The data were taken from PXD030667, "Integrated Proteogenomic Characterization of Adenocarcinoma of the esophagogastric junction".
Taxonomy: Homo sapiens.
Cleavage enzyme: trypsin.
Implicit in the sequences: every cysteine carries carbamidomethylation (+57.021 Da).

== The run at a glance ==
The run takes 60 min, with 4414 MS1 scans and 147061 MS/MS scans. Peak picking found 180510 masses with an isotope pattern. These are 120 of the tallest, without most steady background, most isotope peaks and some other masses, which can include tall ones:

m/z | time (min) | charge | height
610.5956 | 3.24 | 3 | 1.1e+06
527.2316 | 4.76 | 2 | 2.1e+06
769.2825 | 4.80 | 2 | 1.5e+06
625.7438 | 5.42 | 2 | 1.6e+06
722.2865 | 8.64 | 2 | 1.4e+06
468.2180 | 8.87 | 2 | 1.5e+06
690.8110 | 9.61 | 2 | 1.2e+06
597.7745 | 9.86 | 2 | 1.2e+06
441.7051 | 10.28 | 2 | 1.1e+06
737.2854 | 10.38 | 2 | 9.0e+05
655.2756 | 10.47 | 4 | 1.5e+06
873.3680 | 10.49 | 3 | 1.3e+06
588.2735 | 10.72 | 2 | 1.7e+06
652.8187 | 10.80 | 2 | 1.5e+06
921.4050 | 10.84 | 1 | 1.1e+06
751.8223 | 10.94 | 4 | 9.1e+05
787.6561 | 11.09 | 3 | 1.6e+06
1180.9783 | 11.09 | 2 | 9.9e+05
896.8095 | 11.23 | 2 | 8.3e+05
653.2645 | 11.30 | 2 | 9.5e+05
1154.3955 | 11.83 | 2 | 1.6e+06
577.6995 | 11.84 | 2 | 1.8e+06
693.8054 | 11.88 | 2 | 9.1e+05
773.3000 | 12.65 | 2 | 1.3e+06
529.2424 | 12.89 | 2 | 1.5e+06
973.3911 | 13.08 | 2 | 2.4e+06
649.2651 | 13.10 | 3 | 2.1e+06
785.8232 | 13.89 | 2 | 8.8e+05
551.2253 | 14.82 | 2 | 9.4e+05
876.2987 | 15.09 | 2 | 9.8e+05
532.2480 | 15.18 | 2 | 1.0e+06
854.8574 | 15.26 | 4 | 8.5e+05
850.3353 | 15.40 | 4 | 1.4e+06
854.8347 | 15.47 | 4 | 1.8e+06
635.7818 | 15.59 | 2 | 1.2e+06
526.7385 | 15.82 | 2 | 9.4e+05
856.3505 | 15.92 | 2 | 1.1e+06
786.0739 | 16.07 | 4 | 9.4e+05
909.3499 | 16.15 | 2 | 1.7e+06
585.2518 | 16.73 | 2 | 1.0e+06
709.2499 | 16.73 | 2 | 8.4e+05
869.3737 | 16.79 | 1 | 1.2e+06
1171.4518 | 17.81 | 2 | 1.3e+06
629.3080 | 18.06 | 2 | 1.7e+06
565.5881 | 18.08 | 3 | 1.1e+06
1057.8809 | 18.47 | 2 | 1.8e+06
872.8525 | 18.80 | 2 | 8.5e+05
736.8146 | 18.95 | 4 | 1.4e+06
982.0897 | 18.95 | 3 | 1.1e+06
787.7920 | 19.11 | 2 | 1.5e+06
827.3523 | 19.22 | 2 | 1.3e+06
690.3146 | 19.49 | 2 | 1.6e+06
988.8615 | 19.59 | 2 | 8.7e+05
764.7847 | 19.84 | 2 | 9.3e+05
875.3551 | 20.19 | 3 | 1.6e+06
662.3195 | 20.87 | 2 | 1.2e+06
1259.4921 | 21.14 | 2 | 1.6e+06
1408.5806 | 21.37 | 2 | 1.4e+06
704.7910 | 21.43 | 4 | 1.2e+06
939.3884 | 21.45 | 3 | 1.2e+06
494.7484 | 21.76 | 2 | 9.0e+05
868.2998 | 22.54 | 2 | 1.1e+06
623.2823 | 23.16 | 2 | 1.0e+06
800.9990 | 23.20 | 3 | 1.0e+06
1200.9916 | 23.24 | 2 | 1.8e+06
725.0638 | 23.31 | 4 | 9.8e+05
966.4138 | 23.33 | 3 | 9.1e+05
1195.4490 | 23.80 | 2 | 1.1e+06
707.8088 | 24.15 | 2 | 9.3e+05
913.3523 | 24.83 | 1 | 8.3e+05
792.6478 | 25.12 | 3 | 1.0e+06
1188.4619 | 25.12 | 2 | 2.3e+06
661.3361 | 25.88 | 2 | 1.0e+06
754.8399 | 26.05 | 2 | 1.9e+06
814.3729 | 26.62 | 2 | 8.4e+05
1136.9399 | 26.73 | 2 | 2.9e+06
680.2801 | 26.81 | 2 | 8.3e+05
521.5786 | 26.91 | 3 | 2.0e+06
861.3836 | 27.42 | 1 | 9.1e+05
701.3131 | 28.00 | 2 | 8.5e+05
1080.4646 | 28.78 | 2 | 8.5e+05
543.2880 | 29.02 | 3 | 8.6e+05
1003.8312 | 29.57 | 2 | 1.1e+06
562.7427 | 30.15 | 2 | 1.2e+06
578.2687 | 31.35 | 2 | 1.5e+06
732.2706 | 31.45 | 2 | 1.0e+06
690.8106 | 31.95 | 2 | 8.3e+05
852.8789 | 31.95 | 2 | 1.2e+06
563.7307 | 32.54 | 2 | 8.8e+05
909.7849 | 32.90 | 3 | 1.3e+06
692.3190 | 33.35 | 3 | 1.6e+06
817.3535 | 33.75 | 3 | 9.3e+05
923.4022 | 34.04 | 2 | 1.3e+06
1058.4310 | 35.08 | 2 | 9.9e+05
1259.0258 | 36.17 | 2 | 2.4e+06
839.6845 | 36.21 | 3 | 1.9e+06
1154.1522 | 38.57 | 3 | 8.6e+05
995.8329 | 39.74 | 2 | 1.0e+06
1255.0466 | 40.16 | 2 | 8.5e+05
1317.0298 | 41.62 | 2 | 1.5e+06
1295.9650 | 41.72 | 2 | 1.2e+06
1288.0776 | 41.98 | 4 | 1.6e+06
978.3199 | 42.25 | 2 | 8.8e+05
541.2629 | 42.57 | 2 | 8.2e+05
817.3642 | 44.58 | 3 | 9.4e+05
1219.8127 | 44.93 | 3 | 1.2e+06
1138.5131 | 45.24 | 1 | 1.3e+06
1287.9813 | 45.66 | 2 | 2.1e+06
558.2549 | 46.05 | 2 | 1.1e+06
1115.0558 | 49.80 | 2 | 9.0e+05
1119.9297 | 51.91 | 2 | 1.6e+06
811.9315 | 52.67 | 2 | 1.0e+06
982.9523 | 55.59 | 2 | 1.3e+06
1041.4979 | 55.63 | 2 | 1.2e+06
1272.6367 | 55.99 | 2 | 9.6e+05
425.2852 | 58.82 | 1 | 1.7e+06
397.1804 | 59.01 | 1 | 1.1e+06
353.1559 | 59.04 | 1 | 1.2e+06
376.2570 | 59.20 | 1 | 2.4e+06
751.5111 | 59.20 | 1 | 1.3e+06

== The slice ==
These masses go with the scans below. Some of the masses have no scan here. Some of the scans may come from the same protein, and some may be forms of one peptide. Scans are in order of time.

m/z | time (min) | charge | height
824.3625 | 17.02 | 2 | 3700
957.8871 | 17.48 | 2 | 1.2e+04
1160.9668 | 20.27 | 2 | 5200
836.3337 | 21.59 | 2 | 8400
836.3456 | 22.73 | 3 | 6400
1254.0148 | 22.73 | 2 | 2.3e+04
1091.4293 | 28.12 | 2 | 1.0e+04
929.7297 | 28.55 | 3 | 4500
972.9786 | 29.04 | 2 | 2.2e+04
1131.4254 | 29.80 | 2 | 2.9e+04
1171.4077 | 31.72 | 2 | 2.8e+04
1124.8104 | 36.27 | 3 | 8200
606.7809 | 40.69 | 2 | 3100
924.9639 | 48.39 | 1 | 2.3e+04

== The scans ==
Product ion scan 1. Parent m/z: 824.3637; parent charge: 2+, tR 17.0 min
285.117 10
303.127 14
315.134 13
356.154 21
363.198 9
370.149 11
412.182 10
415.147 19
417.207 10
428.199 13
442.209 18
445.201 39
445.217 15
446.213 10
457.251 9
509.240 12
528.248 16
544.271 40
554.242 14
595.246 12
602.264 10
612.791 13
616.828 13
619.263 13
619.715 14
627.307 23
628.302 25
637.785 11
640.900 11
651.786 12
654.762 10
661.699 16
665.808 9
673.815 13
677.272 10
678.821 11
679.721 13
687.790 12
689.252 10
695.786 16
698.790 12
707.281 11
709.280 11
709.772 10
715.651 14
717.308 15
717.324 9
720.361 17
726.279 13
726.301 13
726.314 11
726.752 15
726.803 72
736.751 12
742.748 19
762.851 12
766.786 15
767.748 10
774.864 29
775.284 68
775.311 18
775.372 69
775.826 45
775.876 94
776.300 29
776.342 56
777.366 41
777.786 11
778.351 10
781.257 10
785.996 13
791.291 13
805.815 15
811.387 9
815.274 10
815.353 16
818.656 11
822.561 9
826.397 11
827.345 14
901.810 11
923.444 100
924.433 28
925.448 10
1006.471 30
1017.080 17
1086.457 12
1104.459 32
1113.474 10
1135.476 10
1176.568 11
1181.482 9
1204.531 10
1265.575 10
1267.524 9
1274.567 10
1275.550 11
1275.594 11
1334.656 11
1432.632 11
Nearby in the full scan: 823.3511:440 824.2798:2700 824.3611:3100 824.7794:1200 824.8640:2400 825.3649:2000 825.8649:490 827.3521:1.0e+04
Ions assigned: 363.198 [y3 +STR] | 826.397 [y8] | 923.444 [y9 +P] | 1104.459 [y10 +T[Phospho]] | 602.264 [y11^2 +V] | 1274.567 [y12 +A] | 637.785 [y12^2] | 1432.632 [y14 +SA] | 303.127 [b3 +SQS] | 445.201 [b5 +AA] | 544.271 [b6 +V] | 1006.471 [y10-H3PO4] | 1086.457 [y10-H2O] | 1176.568 [y12-H3PO4] | 1334.656 [y14-H3PO4] | 285.117 [b3-H2O] | 356.154 [b4-H2O] | 627.307 [b7-H3PO4] | 707.281 [b7-H2O] | 811.387 [b9-H3PO4] | 1181.482 [b12-NH3] | 1267.524 [b13-H2O] | 417.207 [a5] | 775.372 [precursor-H3PO4^2] | 815.353 [precursor-H2O^2] | 775.876 [precursor-H3PO4^2 M+1]
Best hit: SQSAAVT[Phospho]PSSTTSSTR (confidence 99%)

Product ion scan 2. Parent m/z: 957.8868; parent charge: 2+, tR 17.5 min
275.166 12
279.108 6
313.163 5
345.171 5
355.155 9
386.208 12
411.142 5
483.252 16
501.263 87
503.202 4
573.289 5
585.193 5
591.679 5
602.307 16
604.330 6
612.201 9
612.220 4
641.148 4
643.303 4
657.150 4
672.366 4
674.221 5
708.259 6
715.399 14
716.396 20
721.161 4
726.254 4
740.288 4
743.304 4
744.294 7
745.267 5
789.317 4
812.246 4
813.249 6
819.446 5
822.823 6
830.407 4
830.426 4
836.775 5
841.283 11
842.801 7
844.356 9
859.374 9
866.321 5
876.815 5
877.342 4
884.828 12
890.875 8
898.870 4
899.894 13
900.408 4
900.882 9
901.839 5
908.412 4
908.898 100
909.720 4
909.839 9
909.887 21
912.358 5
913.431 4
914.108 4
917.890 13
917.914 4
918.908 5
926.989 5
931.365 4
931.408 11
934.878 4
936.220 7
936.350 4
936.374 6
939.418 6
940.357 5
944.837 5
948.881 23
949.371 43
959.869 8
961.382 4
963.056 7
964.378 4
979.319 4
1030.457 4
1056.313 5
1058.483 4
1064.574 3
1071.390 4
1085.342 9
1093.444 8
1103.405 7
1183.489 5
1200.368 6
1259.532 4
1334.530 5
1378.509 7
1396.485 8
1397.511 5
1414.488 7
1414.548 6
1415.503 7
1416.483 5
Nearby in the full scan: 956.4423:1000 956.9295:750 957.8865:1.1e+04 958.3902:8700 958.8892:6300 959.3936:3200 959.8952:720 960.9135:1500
Ions assigned: 275.166 [y2 +QK] | 501.263 [y4 +PE] | 602.307 [y5 +T] | 715.399 [y6 +L] | 830.426 [y7 +D] | 411.142 [b3 +SRS[Phospho]] | 612.220 [b5 +SN] | 726.254 [b6 +N] | 841.283 [b7 +D] | 1085.342 [b9 +DE] | 1200.368 [b10 +D] | 1414.488 [b12 +LT] | 884.828 [b15^2 +PEQ] | 386.208 [y3-H2O] | 483.252 [y4-H2O] | 744.294 [y13-NH3^2] | 313.163 [b3-H3PO4] | 708.259 [b6-H2O] | 743.304 [b7-H3PO4] | 591.679 [b10-H2O^2] | 1396.485 [b12-H2O] | 1397.511 [b12-NH3] | 908.898 [precursor-H3PO4^2] | 948.881 [precursor-H2O^2] | 949.371 [precursor-NH3^2] | 1415.503 [b12 M+1]
Best hit: SRS[Phospho]SNNDDEDLTPEQK (confidence 50%) or S[Phospho]RSSNNDDEDLTPEQK (confidence 30%) or SRSS[Phospho]NNDDEDLTPEQK (confidence 15%)

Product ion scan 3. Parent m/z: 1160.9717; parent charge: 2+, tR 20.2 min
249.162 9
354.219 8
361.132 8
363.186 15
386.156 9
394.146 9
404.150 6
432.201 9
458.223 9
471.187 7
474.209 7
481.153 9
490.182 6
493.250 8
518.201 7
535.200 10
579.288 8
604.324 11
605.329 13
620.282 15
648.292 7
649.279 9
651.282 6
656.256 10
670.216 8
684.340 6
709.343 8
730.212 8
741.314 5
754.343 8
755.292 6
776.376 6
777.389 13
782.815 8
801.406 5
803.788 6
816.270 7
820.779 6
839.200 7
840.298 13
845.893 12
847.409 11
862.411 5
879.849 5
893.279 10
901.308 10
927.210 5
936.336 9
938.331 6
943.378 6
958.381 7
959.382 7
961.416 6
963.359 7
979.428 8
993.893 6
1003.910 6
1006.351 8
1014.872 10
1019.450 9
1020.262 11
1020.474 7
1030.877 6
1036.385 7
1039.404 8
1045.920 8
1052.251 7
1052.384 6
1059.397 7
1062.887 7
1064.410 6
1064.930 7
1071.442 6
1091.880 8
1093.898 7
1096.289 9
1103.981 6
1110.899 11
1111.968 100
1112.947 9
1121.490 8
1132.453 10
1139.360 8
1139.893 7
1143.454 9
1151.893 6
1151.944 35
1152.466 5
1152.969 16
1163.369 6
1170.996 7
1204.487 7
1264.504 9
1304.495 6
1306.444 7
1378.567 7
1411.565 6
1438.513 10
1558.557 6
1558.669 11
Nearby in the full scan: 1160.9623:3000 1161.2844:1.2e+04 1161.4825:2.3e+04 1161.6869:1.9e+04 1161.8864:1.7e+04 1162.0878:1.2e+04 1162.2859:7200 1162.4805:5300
Ions assigned: 363.186 [y3 +DTK] | 604.324 [y5 +LQ] | 847.409 [y7 +EN] | 1019.450 [y9 +GD] | 1378.567 [y12 +DDE] | 958.381 [y16^2] | 535.200 [b6] | 648.292 [b7 +I] | 776.376 [b8 +K] | 943.378 [b9 +S[Phospho]] | 1064.930 [y19-H2O^2] | 1204.487 [b12-H3PO4] | 620.282 [a7] | 1111.968 [precursor-H3PO4^2] | 1151.944 [precursor-H2O^2] | 1152.466 [precursor-NH3^2] | 361.132 [internal GSSE] | 458.223 [internal LQDT]
Best hit: SSGSSEIKS[Phospho]DDEGDENLQDTK (confidence 50%)

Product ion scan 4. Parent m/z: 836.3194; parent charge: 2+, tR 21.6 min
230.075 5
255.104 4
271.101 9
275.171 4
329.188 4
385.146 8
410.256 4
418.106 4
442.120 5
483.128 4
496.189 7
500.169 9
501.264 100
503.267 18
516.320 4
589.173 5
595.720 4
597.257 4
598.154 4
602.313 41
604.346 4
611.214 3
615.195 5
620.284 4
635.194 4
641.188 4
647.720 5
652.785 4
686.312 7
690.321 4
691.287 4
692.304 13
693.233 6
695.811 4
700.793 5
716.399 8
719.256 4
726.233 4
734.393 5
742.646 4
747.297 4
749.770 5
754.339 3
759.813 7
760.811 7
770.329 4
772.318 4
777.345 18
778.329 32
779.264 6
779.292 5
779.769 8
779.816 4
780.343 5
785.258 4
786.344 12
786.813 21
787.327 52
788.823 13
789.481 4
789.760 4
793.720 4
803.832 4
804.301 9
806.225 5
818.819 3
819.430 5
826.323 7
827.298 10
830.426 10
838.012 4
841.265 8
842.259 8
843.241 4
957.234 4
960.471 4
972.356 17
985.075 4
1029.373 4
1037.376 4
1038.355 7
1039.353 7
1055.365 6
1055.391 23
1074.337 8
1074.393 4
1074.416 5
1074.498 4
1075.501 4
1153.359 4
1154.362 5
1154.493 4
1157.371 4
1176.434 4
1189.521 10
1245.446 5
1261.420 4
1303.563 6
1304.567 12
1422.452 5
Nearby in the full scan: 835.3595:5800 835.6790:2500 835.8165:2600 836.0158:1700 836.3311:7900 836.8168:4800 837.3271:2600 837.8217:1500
Ions assigned: 275.171 [y2 +QK] | 501.264 [y4 +PE] | 602.313 [y5 +T] | 830.426 [y7 +DL] | 1074.498 [y9 +DE] | 1189.521 [y10 +D] | 1303.563 [y11 +N] | 483.128 [b4] | 598.154 [b5 +D] | 957.234 [b8 +DED] | 700.793 [y12-NH3^2] | 271.101 [b3-H3PO4] | 385.146 [b4-H3PO4] | 500.169 [b5-H3PO4] | 615.195 [b6-H3PO4] | 972.356 [b9-H3PO4] | 1153.359 [b10-H2O] | 1154.362 [b10-NH3] | 787.327 [precursor-H3PO4^2] | 1075.501 [y9 M+1]
Best hit: S[Phospho]SNNDDEDLTPEQK (confidence 70%) or SS[Phospho]NNDDEDLTPEQK (confidence 30%)

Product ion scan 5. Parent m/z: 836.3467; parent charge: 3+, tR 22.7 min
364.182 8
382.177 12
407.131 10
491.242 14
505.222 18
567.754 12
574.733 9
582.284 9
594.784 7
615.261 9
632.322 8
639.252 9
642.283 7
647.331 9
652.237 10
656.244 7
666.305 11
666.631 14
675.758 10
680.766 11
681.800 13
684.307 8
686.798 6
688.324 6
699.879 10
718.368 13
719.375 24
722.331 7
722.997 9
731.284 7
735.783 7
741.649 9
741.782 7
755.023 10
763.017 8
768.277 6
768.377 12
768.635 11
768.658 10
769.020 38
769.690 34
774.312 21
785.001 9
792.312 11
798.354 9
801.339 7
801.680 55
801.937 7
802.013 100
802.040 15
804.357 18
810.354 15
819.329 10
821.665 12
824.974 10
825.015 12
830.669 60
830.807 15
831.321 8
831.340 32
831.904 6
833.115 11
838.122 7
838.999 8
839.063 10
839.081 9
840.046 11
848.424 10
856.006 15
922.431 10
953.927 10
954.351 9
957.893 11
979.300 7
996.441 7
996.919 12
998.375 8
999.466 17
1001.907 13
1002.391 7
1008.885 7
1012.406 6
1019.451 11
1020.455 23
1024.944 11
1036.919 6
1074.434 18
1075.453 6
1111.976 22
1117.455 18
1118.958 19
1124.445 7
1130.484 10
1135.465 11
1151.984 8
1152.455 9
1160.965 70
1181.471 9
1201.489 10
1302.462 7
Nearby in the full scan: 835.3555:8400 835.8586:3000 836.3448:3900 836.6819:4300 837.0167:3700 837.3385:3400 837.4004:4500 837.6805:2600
Ions assigned: 491.242 [y4] | 718.368 [y6 +NL] | 1019.451 [y9 +GDE] | 1001.907 [y17^2] | 1117.455 [y20^2 +SGS] | 1160.965 [y21^2 +S] | 774.312 [y21^3] | 505.222 [b6] | 830.807 [b16^2] | 1008.885 [b19^2 +ENL] | 1130.484 [y10-H2O] | 680.766 [y12-H2O^2] | 996.441 [y18-H3PO4^2] | 1036.919 [y18-NH3^2] | 1024.944 [y19-H3PO4^2] | 1111.976 [y21-H3PO4^2] | 1151.984 [y21-H2O^2] | 1152.455 [y21-NH3^2] | 1201.489 [y22-H2O^2] | 735.783 [b14-H2O^2] | 830.669 [precursor-NH3^3]
Best hit: SVSSGSSEIKS[Phospho]DDEGDENLQDTK (confidence 65%) or SVSSGSS[Phospho]EIKSDDEGDENLQDTK (confidence 20%)

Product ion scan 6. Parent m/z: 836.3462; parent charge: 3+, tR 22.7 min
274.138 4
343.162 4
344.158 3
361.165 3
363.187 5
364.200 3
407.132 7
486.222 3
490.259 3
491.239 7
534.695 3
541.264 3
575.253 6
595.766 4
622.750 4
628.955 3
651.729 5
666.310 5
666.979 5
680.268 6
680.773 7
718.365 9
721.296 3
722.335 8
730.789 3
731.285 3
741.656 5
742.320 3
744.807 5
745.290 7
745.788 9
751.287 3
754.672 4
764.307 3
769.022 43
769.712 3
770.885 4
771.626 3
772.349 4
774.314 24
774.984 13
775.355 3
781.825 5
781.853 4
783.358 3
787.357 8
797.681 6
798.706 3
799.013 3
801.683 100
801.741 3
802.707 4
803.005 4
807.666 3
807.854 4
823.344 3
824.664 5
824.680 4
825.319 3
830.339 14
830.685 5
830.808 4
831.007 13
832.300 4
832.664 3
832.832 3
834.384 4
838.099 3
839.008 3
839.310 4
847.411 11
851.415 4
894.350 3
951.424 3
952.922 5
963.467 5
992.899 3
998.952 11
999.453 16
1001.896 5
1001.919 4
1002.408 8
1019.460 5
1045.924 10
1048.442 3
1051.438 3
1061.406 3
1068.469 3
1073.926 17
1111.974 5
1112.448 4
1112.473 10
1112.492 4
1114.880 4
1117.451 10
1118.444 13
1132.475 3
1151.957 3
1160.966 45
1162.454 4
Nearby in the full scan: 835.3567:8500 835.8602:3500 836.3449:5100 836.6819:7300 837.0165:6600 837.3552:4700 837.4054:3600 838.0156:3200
Ions assigned: 363.187 [y3 +DTK] | 491.239 [y4 +Q] | 718.365 [y6 +NL] | 847.411 [y7 +E] | 1019.460 [y9 +GD] | 1001.919 [y17^2] | 1073.926 [y19^2 +GS] | 1117.451 [y20^2 +S] | 1160.966 [y21^2 +S] | 774.314 [y21^3] | 274.138 [b3 +SVS] | 361.165 [b4 +S] | 721.296 [b8] | 834.384 [b9 +I] | 622.750 [b12^2 +KS[Phospho]D] | 680.268 [b13^2 +D] | 830.808 [b16^2 +EGD] | 680.773 [y12-H2O^2] | 952.922 [y17-H3PO4^2] | 992.899 [y17-H2O^2] | 1068.469 [y20-H3PO4^2] | 1111.974 [y21-H3PO4^2] | 1151.957 [y21-H2O^2] | 343.162 [b4-H2O] | 1112.448 [b11-NH3] | 764.307 [b15-H2O^2] | 781.825 [b16-H3PO4^2] | 830.339 [precursor-H2O^3] | 830.685 [precursor-NH3^3] | 1112.473 [y21-H3PO4^2 M+1]
Best hit: SVSSGSSEIKS[Phospho]DDEGDENLQDTK (confidence 95%)

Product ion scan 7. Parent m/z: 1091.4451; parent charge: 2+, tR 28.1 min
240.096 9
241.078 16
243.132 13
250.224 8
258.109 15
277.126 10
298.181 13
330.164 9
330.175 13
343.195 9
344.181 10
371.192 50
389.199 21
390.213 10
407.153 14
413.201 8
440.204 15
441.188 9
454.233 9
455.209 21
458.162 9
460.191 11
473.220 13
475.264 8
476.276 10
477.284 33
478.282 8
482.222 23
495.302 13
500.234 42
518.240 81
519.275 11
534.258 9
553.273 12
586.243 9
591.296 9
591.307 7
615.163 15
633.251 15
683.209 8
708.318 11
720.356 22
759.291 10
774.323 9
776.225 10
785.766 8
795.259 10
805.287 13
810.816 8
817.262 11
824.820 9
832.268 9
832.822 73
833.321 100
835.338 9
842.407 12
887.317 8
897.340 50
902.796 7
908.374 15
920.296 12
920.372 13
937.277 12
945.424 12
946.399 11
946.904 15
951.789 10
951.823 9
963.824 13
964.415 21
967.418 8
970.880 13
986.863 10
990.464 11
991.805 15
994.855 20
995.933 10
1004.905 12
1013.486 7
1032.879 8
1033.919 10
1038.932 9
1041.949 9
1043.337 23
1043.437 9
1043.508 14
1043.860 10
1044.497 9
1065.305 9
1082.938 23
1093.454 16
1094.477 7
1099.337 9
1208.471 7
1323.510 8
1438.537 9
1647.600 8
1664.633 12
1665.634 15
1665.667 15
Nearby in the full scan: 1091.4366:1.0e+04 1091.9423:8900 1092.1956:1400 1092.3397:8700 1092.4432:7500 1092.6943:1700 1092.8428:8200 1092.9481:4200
Ions assigned: 476.276 [y4] | 591.307 [y5 +D] | 720.356 [y6 +E] | 964.415 [y8 +DE] | 1093.454 [y9 +E] | 1208.471 [y10 +D] | 1323.510 [y11 +D] | 1438.537 [y12 +D] | 1664.633 [y14 +PE] | 832.822 [y14^2] | 897.340 [y15^2 +E] | 389.199 [b4] | 518.240 [b5 +E] | 946.399 [y8-H2O] | 1647.600 [y14-NH3] | 1038.932 [y18-H2O^2] | 258.109 [b3-H2O] | 371.192 [b4-H2O] | 500.234 [b5-H2O] | 1082.938 [precursor-NH3^2] | 344.181 [internal TLE] | 833.321 [y14^2 M+1] | 1665.634 [y14 M+1]
Best hit: SSTLEPEDDDEDEEDTVTR (confidence 99%)

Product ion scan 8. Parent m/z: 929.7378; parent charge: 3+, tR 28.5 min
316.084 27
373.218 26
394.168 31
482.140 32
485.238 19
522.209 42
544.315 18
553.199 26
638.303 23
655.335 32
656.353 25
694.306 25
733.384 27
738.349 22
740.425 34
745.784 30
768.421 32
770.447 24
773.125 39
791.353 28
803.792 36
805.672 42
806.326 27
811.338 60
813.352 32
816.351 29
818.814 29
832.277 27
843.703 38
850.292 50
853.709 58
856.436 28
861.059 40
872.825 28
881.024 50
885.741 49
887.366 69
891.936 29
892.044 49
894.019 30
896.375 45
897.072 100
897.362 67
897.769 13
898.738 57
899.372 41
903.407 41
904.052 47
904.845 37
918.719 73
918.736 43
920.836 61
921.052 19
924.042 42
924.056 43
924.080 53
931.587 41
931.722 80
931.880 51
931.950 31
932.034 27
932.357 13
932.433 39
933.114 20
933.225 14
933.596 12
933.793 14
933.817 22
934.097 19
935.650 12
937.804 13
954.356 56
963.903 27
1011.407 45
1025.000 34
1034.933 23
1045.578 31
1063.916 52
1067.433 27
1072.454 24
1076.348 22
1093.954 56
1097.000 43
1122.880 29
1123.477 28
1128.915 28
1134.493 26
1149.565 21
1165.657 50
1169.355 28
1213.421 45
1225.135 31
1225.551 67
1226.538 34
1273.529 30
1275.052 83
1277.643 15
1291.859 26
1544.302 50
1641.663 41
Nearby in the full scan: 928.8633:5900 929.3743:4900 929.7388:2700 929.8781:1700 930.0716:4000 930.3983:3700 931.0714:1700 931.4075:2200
Ions assigned: 373.218 [y3 +PTR] | 1076.348 [y8] | 1213.421 [y9 +H] | 803.792 [y12^2 +QHQ] | 1123.477 [y17^2] | 1273.529 [y20^2 +DQG] | 892.044 [y21^3 +Q] | 485.238 [b4] | 655.335 [b6 +GL] | 768.421 [b7 +I] | 856.436 [b14^2] | 522.209 [y4-H2O] | 638.303 [b6-NH3] | 740.425 [a7] | 897.072 [precursor-H3PO4^3] | 924.056 [precursor-NH3^3]
Best hit: LQDQGLILYHQHQHSCCES[Phospho]PTR (confidence 80%) or LQDQGLILYHQHQHS[Phospho]CCESPTR (confidence 5%)

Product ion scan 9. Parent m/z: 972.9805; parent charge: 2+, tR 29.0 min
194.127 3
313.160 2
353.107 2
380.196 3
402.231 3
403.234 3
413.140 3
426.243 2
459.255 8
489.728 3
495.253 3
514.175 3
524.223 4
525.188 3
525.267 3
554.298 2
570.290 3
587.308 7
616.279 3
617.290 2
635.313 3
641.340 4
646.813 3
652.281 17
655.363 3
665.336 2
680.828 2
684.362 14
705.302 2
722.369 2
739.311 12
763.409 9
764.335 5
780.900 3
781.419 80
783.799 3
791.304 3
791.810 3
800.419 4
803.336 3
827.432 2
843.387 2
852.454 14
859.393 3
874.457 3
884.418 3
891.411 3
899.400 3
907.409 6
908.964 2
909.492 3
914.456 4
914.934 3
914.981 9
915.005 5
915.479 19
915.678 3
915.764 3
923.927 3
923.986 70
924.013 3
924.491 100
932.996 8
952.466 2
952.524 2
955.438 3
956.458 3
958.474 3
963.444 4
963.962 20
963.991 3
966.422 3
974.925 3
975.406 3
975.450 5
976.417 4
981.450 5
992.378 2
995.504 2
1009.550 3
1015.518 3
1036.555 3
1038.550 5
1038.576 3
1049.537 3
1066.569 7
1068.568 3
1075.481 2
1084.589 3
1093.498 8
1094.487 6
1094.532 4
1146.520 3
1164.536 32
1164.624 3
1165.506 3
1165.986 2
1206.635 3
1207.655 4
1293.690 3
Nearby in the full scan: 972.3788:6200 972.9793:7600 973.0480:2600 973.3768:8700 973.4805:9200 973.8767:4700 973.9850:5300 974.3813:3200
Ions assigned: 402.231 [y4] | 459.255 [y5 +G] | 587.308 [y6 +Q] | 684.362 [y7 +P] | 781.419 [y8 +P] | 852.454 [y9 +A] | 1038.550 [y11 +SV] | 1206.635 [y13 +PA] | 1293.690 [y14 +S] | 524.223 [b4] | 652.281 [b5 +Q] | 739.311 [b6 +S] | 907.409 [b8 +PA] | 1093.498 [b10 +SV] | 1164.536 [b11 +A] | 570.290 [y6-NH3] | 763.409 [y8-H2O] | 313.160 [b3-H3PO4] | 426.243 [b4-H3PO4] | 554.298 [b5-H3PO4] | 641.340 [b6-H3PO4] | 976.417 [b9-H2O] | 1075.481 [b10-H2O] | 1066.569 [b11-H3PO4] | 1146.520 [b11-H2O] | 800.419 [b17-H3PO4^2] | 891.411 [b18-NH3^2] | 923.986 [precursor-H3PO4^2] | 963.962 [precursor-H2O^2] | 924.491 [precursor-H3PO4^2 M+1]
Best hit: RSS[Phospho]LQSPASVAPPQGPGTK (confidence 50%) or RS[Phospho]SLQSPASVAPPQGPGTK (confidence 50%)

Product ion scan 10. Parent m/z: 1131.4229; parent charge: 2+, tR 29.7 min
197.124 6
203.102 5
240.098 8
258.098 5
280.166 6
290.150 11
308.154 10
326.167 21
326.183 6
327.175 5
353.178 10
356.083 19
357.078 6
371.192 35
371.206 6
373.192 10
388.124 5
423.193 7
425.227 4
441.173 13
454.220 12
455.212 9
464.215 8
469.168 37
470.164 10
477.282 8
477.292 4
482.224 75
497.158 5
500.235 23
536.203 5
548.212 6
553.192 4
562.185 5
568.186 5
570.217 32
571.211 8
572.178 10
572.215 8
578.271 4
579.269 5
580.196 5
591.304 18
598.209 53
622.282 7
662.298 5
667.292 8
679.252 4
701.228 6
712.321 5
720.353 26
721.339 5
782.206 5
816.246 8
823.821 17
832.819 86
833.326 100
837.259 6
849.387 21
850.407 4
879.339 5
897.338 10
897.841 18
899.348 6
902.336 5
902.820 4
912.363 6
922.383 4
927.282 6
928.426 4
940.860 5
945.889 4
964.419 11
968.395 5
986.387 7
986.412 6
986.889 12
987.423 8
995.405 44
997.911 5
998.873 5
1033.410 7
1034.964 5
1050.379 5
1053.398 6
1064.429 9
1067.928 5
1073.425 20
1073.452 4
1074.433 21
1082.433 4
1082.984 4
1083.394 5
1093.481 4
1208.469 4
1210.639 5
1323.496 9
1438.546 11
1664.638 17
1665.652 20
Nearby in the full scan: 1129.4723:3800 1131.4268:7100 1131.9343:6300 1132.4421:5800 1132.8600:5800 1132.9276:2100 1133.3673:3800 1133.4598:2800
Ions assigned: 591.304 [y5] | 720.353 [y6 +E] | 849.387 [y7 +E] | 964.419 [y8 +D] | 1093.481 [y9 +E] | 1208.469 [y10 +D] | 1323.496 [y11 +D] | 1438.546 [y12 +D] | 1664.638 [y14 +PE] | 832.819 [y14^2] | 897.338 [y15^2 +E] | 356.083 [b3 +S[Phospho]ST] | 469.168 [b4 +L] | 598.209 [b5 +E] | 823.821 [y14-H2O^2] | 995.405 [y17-H2O^2] | 371.192 [b4-H3PO4] | 500.235 [b5-H3PO4] | 580.196 [b5-H2O] | 441.173 [a4] | 570.217 [a5] | 1082.433 [precursor-H3PO4^2] | 572.178 [internal PEDDD] | 701.228 [internal PEDDDE] | 833.326 [y14^2 M+1] | 897.841 [y15^2 M+1] | 1665.652 [y14 M+1]
Best hit: S[Phospho]STLEPEDDDEDEEDTVTR (confidence 45%) or SST[Phospho]LEPEDDDEDEEDTVTR (confidence 35%) or SS[Phospho]TLEPEDDDEDEEDTVTR (confidence 15%)

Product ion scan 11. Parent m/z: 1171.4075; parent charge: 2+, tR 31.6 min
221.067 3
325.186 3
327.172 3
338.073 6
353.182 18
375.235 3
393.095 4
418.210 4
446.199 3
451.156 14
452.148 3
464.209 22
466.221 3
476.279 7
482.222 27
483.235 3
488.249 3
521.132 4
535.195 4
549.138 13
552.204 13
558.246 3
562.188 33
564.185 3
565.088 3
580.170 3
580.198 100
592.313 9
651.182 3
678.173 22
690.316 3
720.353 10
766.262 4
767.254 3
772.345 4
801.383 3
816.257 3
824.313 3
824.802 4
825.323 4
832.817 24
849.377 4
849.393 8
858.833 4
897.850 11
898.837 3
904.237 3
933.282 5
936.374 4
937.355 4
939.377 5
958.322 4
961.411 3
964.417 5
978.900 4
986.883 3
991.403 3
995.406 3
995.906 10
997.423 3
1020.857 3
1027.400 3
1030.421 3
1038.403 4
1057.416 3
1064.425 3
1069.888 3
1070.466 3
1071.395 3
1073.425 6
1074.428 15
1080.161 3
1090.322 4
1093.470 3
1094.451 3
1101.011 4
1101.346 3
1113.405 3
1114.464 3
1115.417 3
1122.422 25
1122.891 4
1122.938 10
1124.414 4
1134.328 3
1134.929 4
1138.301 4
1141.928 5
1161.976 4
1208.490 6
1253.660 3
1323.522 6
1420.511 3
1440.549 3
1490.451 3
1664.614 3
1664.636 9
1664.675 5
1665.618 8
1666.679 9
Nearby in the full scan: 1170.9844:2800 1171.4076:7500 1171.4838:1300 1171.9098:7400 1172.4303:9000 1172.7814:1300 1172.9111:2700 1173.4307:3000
Ions assigned: 375.235 [y3 +VTR] | 476.279 [y4 +T] | 720.353 [y6 +ED] | 849.393 [y7 +E] | 964.417 [y8 +D] | 1093.470 [y9 +E] | 1208.490 [y10 +D] | 1323.522 [y11 +D] | 1664.636 [y14 +PED] | 832.817 [y14^2] | 549.138 [b4] | 678.173 [b5 +E] | 1134.328 [b9] | 1420.511 [y12-H2O] | 824.313 [y14-NH3^2] | 995.406 [y17-H2O^2] | 995.906 [y17-NH3^2] | 338.073 [b3-H3PO4] | 451.156 [b4-H3PO4] | 580.198 [b5-H3PO4] | 1122.422 [precursor-H3PO4^2]
Best hit: S[Phospho]S[Phospho]TLEPEDDDEDEEDTVTR (confidence 40%) or S[Phospho]ST[Phospho]LEPEDDDEDEEDTVTR (confidence 35%) or SS[Phospho]T[Phospho]LEPEDDDEDEEDTVTR (confidence 20%)

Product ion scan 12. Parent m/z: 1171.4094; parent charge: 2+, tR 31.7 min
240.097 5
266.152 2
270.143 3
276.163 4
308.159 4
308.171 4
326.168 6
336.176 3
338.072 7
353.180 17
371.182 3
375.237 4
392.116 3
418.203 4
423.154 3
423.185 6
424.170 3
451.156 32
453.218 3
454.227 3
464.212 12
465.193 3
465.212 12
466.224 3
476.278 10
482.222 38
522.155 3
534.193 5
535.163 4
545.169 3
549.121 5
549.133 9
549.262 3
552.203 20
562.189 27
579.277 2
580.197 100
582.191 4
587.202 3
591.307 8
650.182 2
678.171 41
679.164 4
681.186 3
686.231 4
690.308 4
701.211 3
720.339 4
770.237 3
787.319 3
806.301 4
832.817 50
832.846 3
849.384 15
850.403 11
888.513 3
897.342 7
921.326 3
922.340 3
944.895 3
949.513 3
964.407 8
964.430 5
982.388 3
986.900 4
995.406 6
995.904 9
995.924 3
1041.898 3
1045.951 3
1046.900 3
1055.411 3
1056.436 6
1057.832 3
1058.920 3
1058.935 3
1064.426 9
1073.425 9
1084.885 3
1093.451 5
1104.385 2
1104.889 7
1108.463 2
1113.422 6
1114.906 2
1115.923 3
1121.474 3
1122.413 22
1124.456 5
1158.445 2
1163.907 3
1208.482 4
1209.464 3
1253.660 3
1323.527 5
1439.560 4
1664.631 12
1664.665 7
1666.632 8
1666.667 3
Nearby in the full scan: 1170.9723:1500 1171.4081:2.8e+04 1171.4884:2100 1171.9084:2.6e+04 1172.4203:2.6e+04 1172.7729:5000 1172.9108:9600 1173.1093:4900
Relative to scan 7, the neutral mass is about 159.93 Da heavier. Shared peaks include that scan's y6, y8, y9, y10, y11, y14, y14^2 and y15^2. Moved by the same mass: scan 7's b4 to 549.133, b5 to 678.171.
Ions assigned: 276.163 [y2 +TR] | 375.237 [y3 +V] | 476.278 [y4 +T] | 591.307 [y5 +D] | 720.339 [y6 +E] | 849.384 [y7 +E] | 964.430 [y8 +D] | 1093.451 [y9 +E] | 1208.482 [y10 +D] | 1323.527 [y11 +D] | 1664.631 [y14 +PED] | 832.817 [y14^2] | 897.342 [y15^2 +E] | 549.133 [b4] | 678.171 [b5 +E] | 944.895 [y16-H2O^2] | 995.406 [y17-H2O^2] | 995.904 [y17-NH3^2] | 338.072 [b3-H3PO4] | 451.156 [b4-H3PO4] | 580.197 [b5-H3PO4] | 806.301 [b7-H3PO4] | 921.326 [b8-H3PO4] | 650.182 [a5] | 1122.413 [precursor-H3PO4^2]
Best hit: S[Phospho]S[Phospho]TLEPEDDDEDEEDTVTR (confidence 50%) or S[Phospho]ST[Phospho]LEPEDDDEDEEDTVTR (confidence 35%) or SS[Phospho]T[Phospho]LEPEDDDEDEEDTVTR (confidence 10%)

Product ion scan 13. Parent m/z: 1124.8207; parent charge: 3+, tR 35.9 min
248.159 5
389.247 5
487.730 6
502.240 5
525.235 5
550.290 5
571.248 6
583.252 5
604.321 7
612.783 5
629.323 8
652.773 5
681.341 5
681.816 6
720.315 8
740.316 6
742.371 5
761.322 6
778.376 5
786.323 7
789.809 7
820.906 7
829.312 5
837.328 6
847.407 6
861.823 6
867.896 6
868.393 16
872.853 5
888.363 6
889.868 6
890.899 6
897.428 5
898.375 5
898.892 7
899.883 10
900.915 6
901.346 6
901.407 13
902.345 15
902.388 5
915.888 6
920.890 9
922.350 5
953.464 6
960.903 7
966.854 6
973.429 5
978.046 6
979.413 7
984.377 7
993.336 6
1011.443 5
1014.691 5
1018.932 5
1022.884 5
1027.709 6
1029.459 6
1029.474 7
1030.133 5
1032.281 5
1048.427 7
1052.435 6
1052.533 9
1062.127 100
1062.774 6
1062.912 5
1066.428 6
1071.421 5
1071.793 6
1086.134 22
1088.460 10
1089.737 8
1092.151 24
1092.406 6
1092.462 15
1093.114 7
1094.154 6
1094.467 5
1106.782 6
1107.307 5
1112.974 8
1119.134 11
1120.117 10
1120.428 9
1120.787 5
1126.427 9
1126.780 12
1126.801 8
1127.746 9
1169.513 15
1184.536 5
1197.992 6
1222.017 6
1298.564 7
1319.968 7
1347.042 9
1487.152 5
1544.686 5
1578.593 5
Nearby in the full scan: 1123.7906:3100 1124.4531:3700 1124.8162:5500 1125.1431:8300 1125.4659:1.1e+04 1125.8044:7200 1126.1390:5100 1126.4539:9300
Ions assigned: 248.159 [y2 +TK] | 604.321 [y5 +LQD] | 847.407 [y7 +EN] | 837.328 [y14^2] | 1062.127 [y30^3] | 681.341 [b7] | 953.464 [b10 +GQS] | 1052.533 [b11 +V] | 1112.974 [b22^2] | 1487.152 [y28-NH3^2] | 1092.151 [precursor-H3PO4^3] | 1119.134 [precursor-NH3^3]
Best hit: GMPPGLQGQSVSSGSSEIKS[Phospho]DDEGDENLQDTK (confidence 60%) or GMPPGLQGQSVSSGSS[Phospho]EIKSDDEGDENLQDTK (confidence 5%) or GMPPGLQGQSVS[Phospho]SGSSEIKSDDEGDENLQDTK (confidence 5%) or GMPPGLQGQSVSSGS[Phospho]SEIKSDDEGDENLQDTK (confidence 5%)

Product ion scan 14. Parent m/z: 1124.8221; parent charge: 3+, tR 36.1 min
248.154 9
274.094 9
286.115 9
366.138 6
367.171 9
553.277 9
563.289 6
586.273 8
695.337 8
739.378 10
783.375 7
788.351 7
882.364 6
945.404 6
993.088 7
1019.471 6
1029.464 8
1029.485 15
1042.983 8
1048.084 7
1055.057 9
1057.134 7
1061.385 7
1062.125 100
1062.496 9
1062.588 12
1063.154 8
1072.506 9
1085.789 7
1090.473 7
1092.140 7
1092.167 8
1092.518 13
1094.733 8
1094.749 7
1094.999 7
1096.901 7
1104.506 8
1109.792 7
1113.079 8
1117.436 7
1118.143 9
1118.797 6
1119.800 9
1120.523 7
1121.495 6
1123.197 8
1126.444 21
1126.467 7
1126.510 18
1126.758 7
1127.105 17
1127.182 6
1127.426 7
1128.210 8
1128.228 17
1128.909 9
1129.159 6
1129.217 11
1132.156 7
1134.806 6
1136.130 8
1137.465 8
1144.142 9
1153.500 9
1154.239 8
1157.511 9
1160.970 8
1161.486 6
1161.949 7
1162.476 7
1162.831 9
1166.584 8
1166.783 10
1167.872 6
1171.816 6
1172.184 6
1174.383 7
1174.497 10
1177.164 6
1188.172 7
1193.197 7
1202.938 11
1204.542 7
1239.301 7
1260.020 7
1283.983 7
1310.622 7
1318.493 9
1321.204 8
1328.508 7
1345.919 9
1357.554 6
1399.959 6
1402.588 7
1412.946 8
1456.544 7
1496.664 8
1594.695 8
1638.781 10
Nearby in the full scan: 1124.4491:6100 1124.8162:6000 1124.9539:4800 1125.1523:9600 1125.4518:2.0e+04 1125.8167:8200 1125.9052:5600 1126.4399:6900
Ions assigned: 1019.471 [y9] | 1117.436 [y20^2] | 1160.970 [y21^2 +S] | 1062.125 [y30^3] | 553.277 [b6] | 945.404 [y8-NH3] | 788.351 [y14-H3PO4^2] | 1092.167 [precursor-H3PO4^3] | 1118.797 [precursor-H2O^3]
Best hit: GMPPGLQGQSVSSGSSEIKS[Phospho]DDEGDENLQDTK (confidence 35%) or GMPPGLQGQSVSSGSS[Phospho]EIKSDDEGDENLQDTK (confidence 5%) or GMPPGLQGQSVSS[Phospho]GSSEIKSDDEGDENLQDTK (confidence 5%) or GMPPGLQGQSVSSGS[Phospho]SEIKSDDEGDENLQDTK (confidence 5%)

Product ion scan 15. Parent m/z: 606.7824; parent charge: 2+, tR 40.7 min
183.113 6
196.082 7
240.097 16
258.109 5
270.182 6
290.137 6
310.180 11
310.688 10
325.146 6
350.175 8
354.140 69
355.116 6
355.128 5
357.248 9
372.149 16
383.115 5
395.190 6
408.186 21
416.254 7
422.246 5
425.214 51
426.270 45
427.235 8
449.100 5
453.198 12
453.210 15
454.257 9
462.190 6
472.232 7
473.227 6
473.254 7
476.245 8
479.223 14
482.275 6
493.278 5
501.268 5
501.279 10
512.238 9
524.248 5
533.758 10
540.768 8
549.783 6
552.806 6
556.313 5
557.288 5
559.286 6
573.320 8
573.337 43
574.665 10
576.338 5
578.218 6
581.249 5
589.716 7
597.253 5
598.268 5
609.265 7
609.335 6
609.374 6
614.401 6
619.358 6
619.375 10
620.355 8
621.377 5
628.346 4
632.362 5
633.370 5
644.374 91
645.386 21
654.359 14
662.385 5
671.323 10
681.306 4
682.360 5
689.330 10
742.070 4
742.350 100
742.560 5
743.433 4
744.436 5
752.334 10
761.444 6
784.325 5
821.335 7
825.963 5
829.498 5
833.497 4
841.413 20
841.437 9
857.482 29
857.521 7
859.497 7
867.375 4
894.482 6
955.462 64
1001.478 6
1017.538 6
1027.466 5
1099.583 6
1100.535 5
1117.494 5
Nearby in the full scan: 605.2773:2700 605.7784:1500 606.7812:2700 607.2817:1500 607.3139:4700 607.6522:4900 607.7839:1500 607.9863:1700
Ions assigned: 357.248 [y3 +PLK] | 524.248 [y4 +S[Phospho]] | 671.323 [y5 +F] | 742.350 [y6 +A] | 841.413 [y7 +V] | 955.462 [y8 +N] | 258.109 [b2 +EQ] | 372.149 [b3 +N] | 689.330 [b6 +VAF] | 426.270 [y4-H3PO4] | 573.337 [y5-H3PO4] | 644.374 [y6-H3PO4] | 743.433 [y7-H3PO4] | 857.482 [y8-H3PO4] | 493.278 [y9-H3PO4^2] | 533.758 [y9-NH3^2] | 240.097 [b2-H2O] | 354.140 [b3-H2O] | 355.128 [b3-NH3] | 453.210 [b4-H2O] | 598.268 [precursor-NH3^2]
Best hit: EQNVAFS[Phospho]PLK (confidence 99%)

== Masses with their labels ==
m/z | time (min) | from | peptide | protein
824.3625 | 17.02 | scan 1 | SQSAAVT[Phospho]PSSTTSSTR | ADRM1
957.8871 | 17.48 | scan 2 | SRS[Phospho]SNNDDEDLTPEQK (site uncertain) | TCF4 (or a close relative)
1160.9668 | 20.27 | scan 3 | SSGSSEIKS[Phospho]DDEGDENLQDTK (uncertain) | TCF4 (or a close relative), if the peptide is right
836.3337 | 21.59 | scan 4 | S[Phospho]SNNDDEDLTPEQK (site uncertain) | TCF4 (or a close relative)
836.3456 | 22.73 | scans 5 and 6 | SVSSGSSEIKS[Phospho]DDEGDENLQDTK | TCF4 (or a close relative)
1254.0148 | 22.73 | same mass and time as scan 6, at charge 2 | SVSSGSSEIKS[Phospho]DDEGDENLQDTK | TCF4 (or a close relative)
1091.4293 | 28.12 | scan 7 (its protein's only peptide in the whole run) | SSTLEPEDDDEDEEDTVTR | EVA1B (rests on one peptide)
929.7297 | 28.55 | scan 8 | LQDQGLILYHQHQHSCCES[Phospho]PTR (site uncertain) | POLM
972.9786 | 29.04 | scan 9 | RSS[Phospho]LQSPASVAPPQGPGTK (site uncertain) | CCDC88B
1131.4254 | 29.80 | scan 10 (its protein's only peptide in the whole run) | S[Phospho]STLEPEDDDEDEEDTVTR (site uncertain) | EVA1B (rests on one peptide)
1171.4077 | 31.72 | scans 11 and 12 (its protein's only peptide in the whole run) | S[Phospho]S[Phospho]TLEPEDDDEDEEDTVTR (site uncertain) | EVA1B (rests on one peptide)
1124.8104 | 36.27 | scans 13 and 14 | GMPPGLQGQSVSSGSSEIKS[Phospho]DDEGDENLQDTK (uncertain) | TCF4 (or a close relative), if the peptide is right
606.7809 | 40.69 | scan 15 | EQNVAFS[Phospho]PLK | DPYD
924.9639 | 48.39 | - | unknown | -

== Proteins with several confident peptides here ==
- Scans 2, 4, 5 and 6: 3 peptides of Isoform SEF2-1A of Transcription factor 4 (TCF4, P15884-2). These scans cover residues 345-367 and 387-402 of its 511 residues. Each could also come from a close relative. Scans 3, 13 and 14 may belong here too.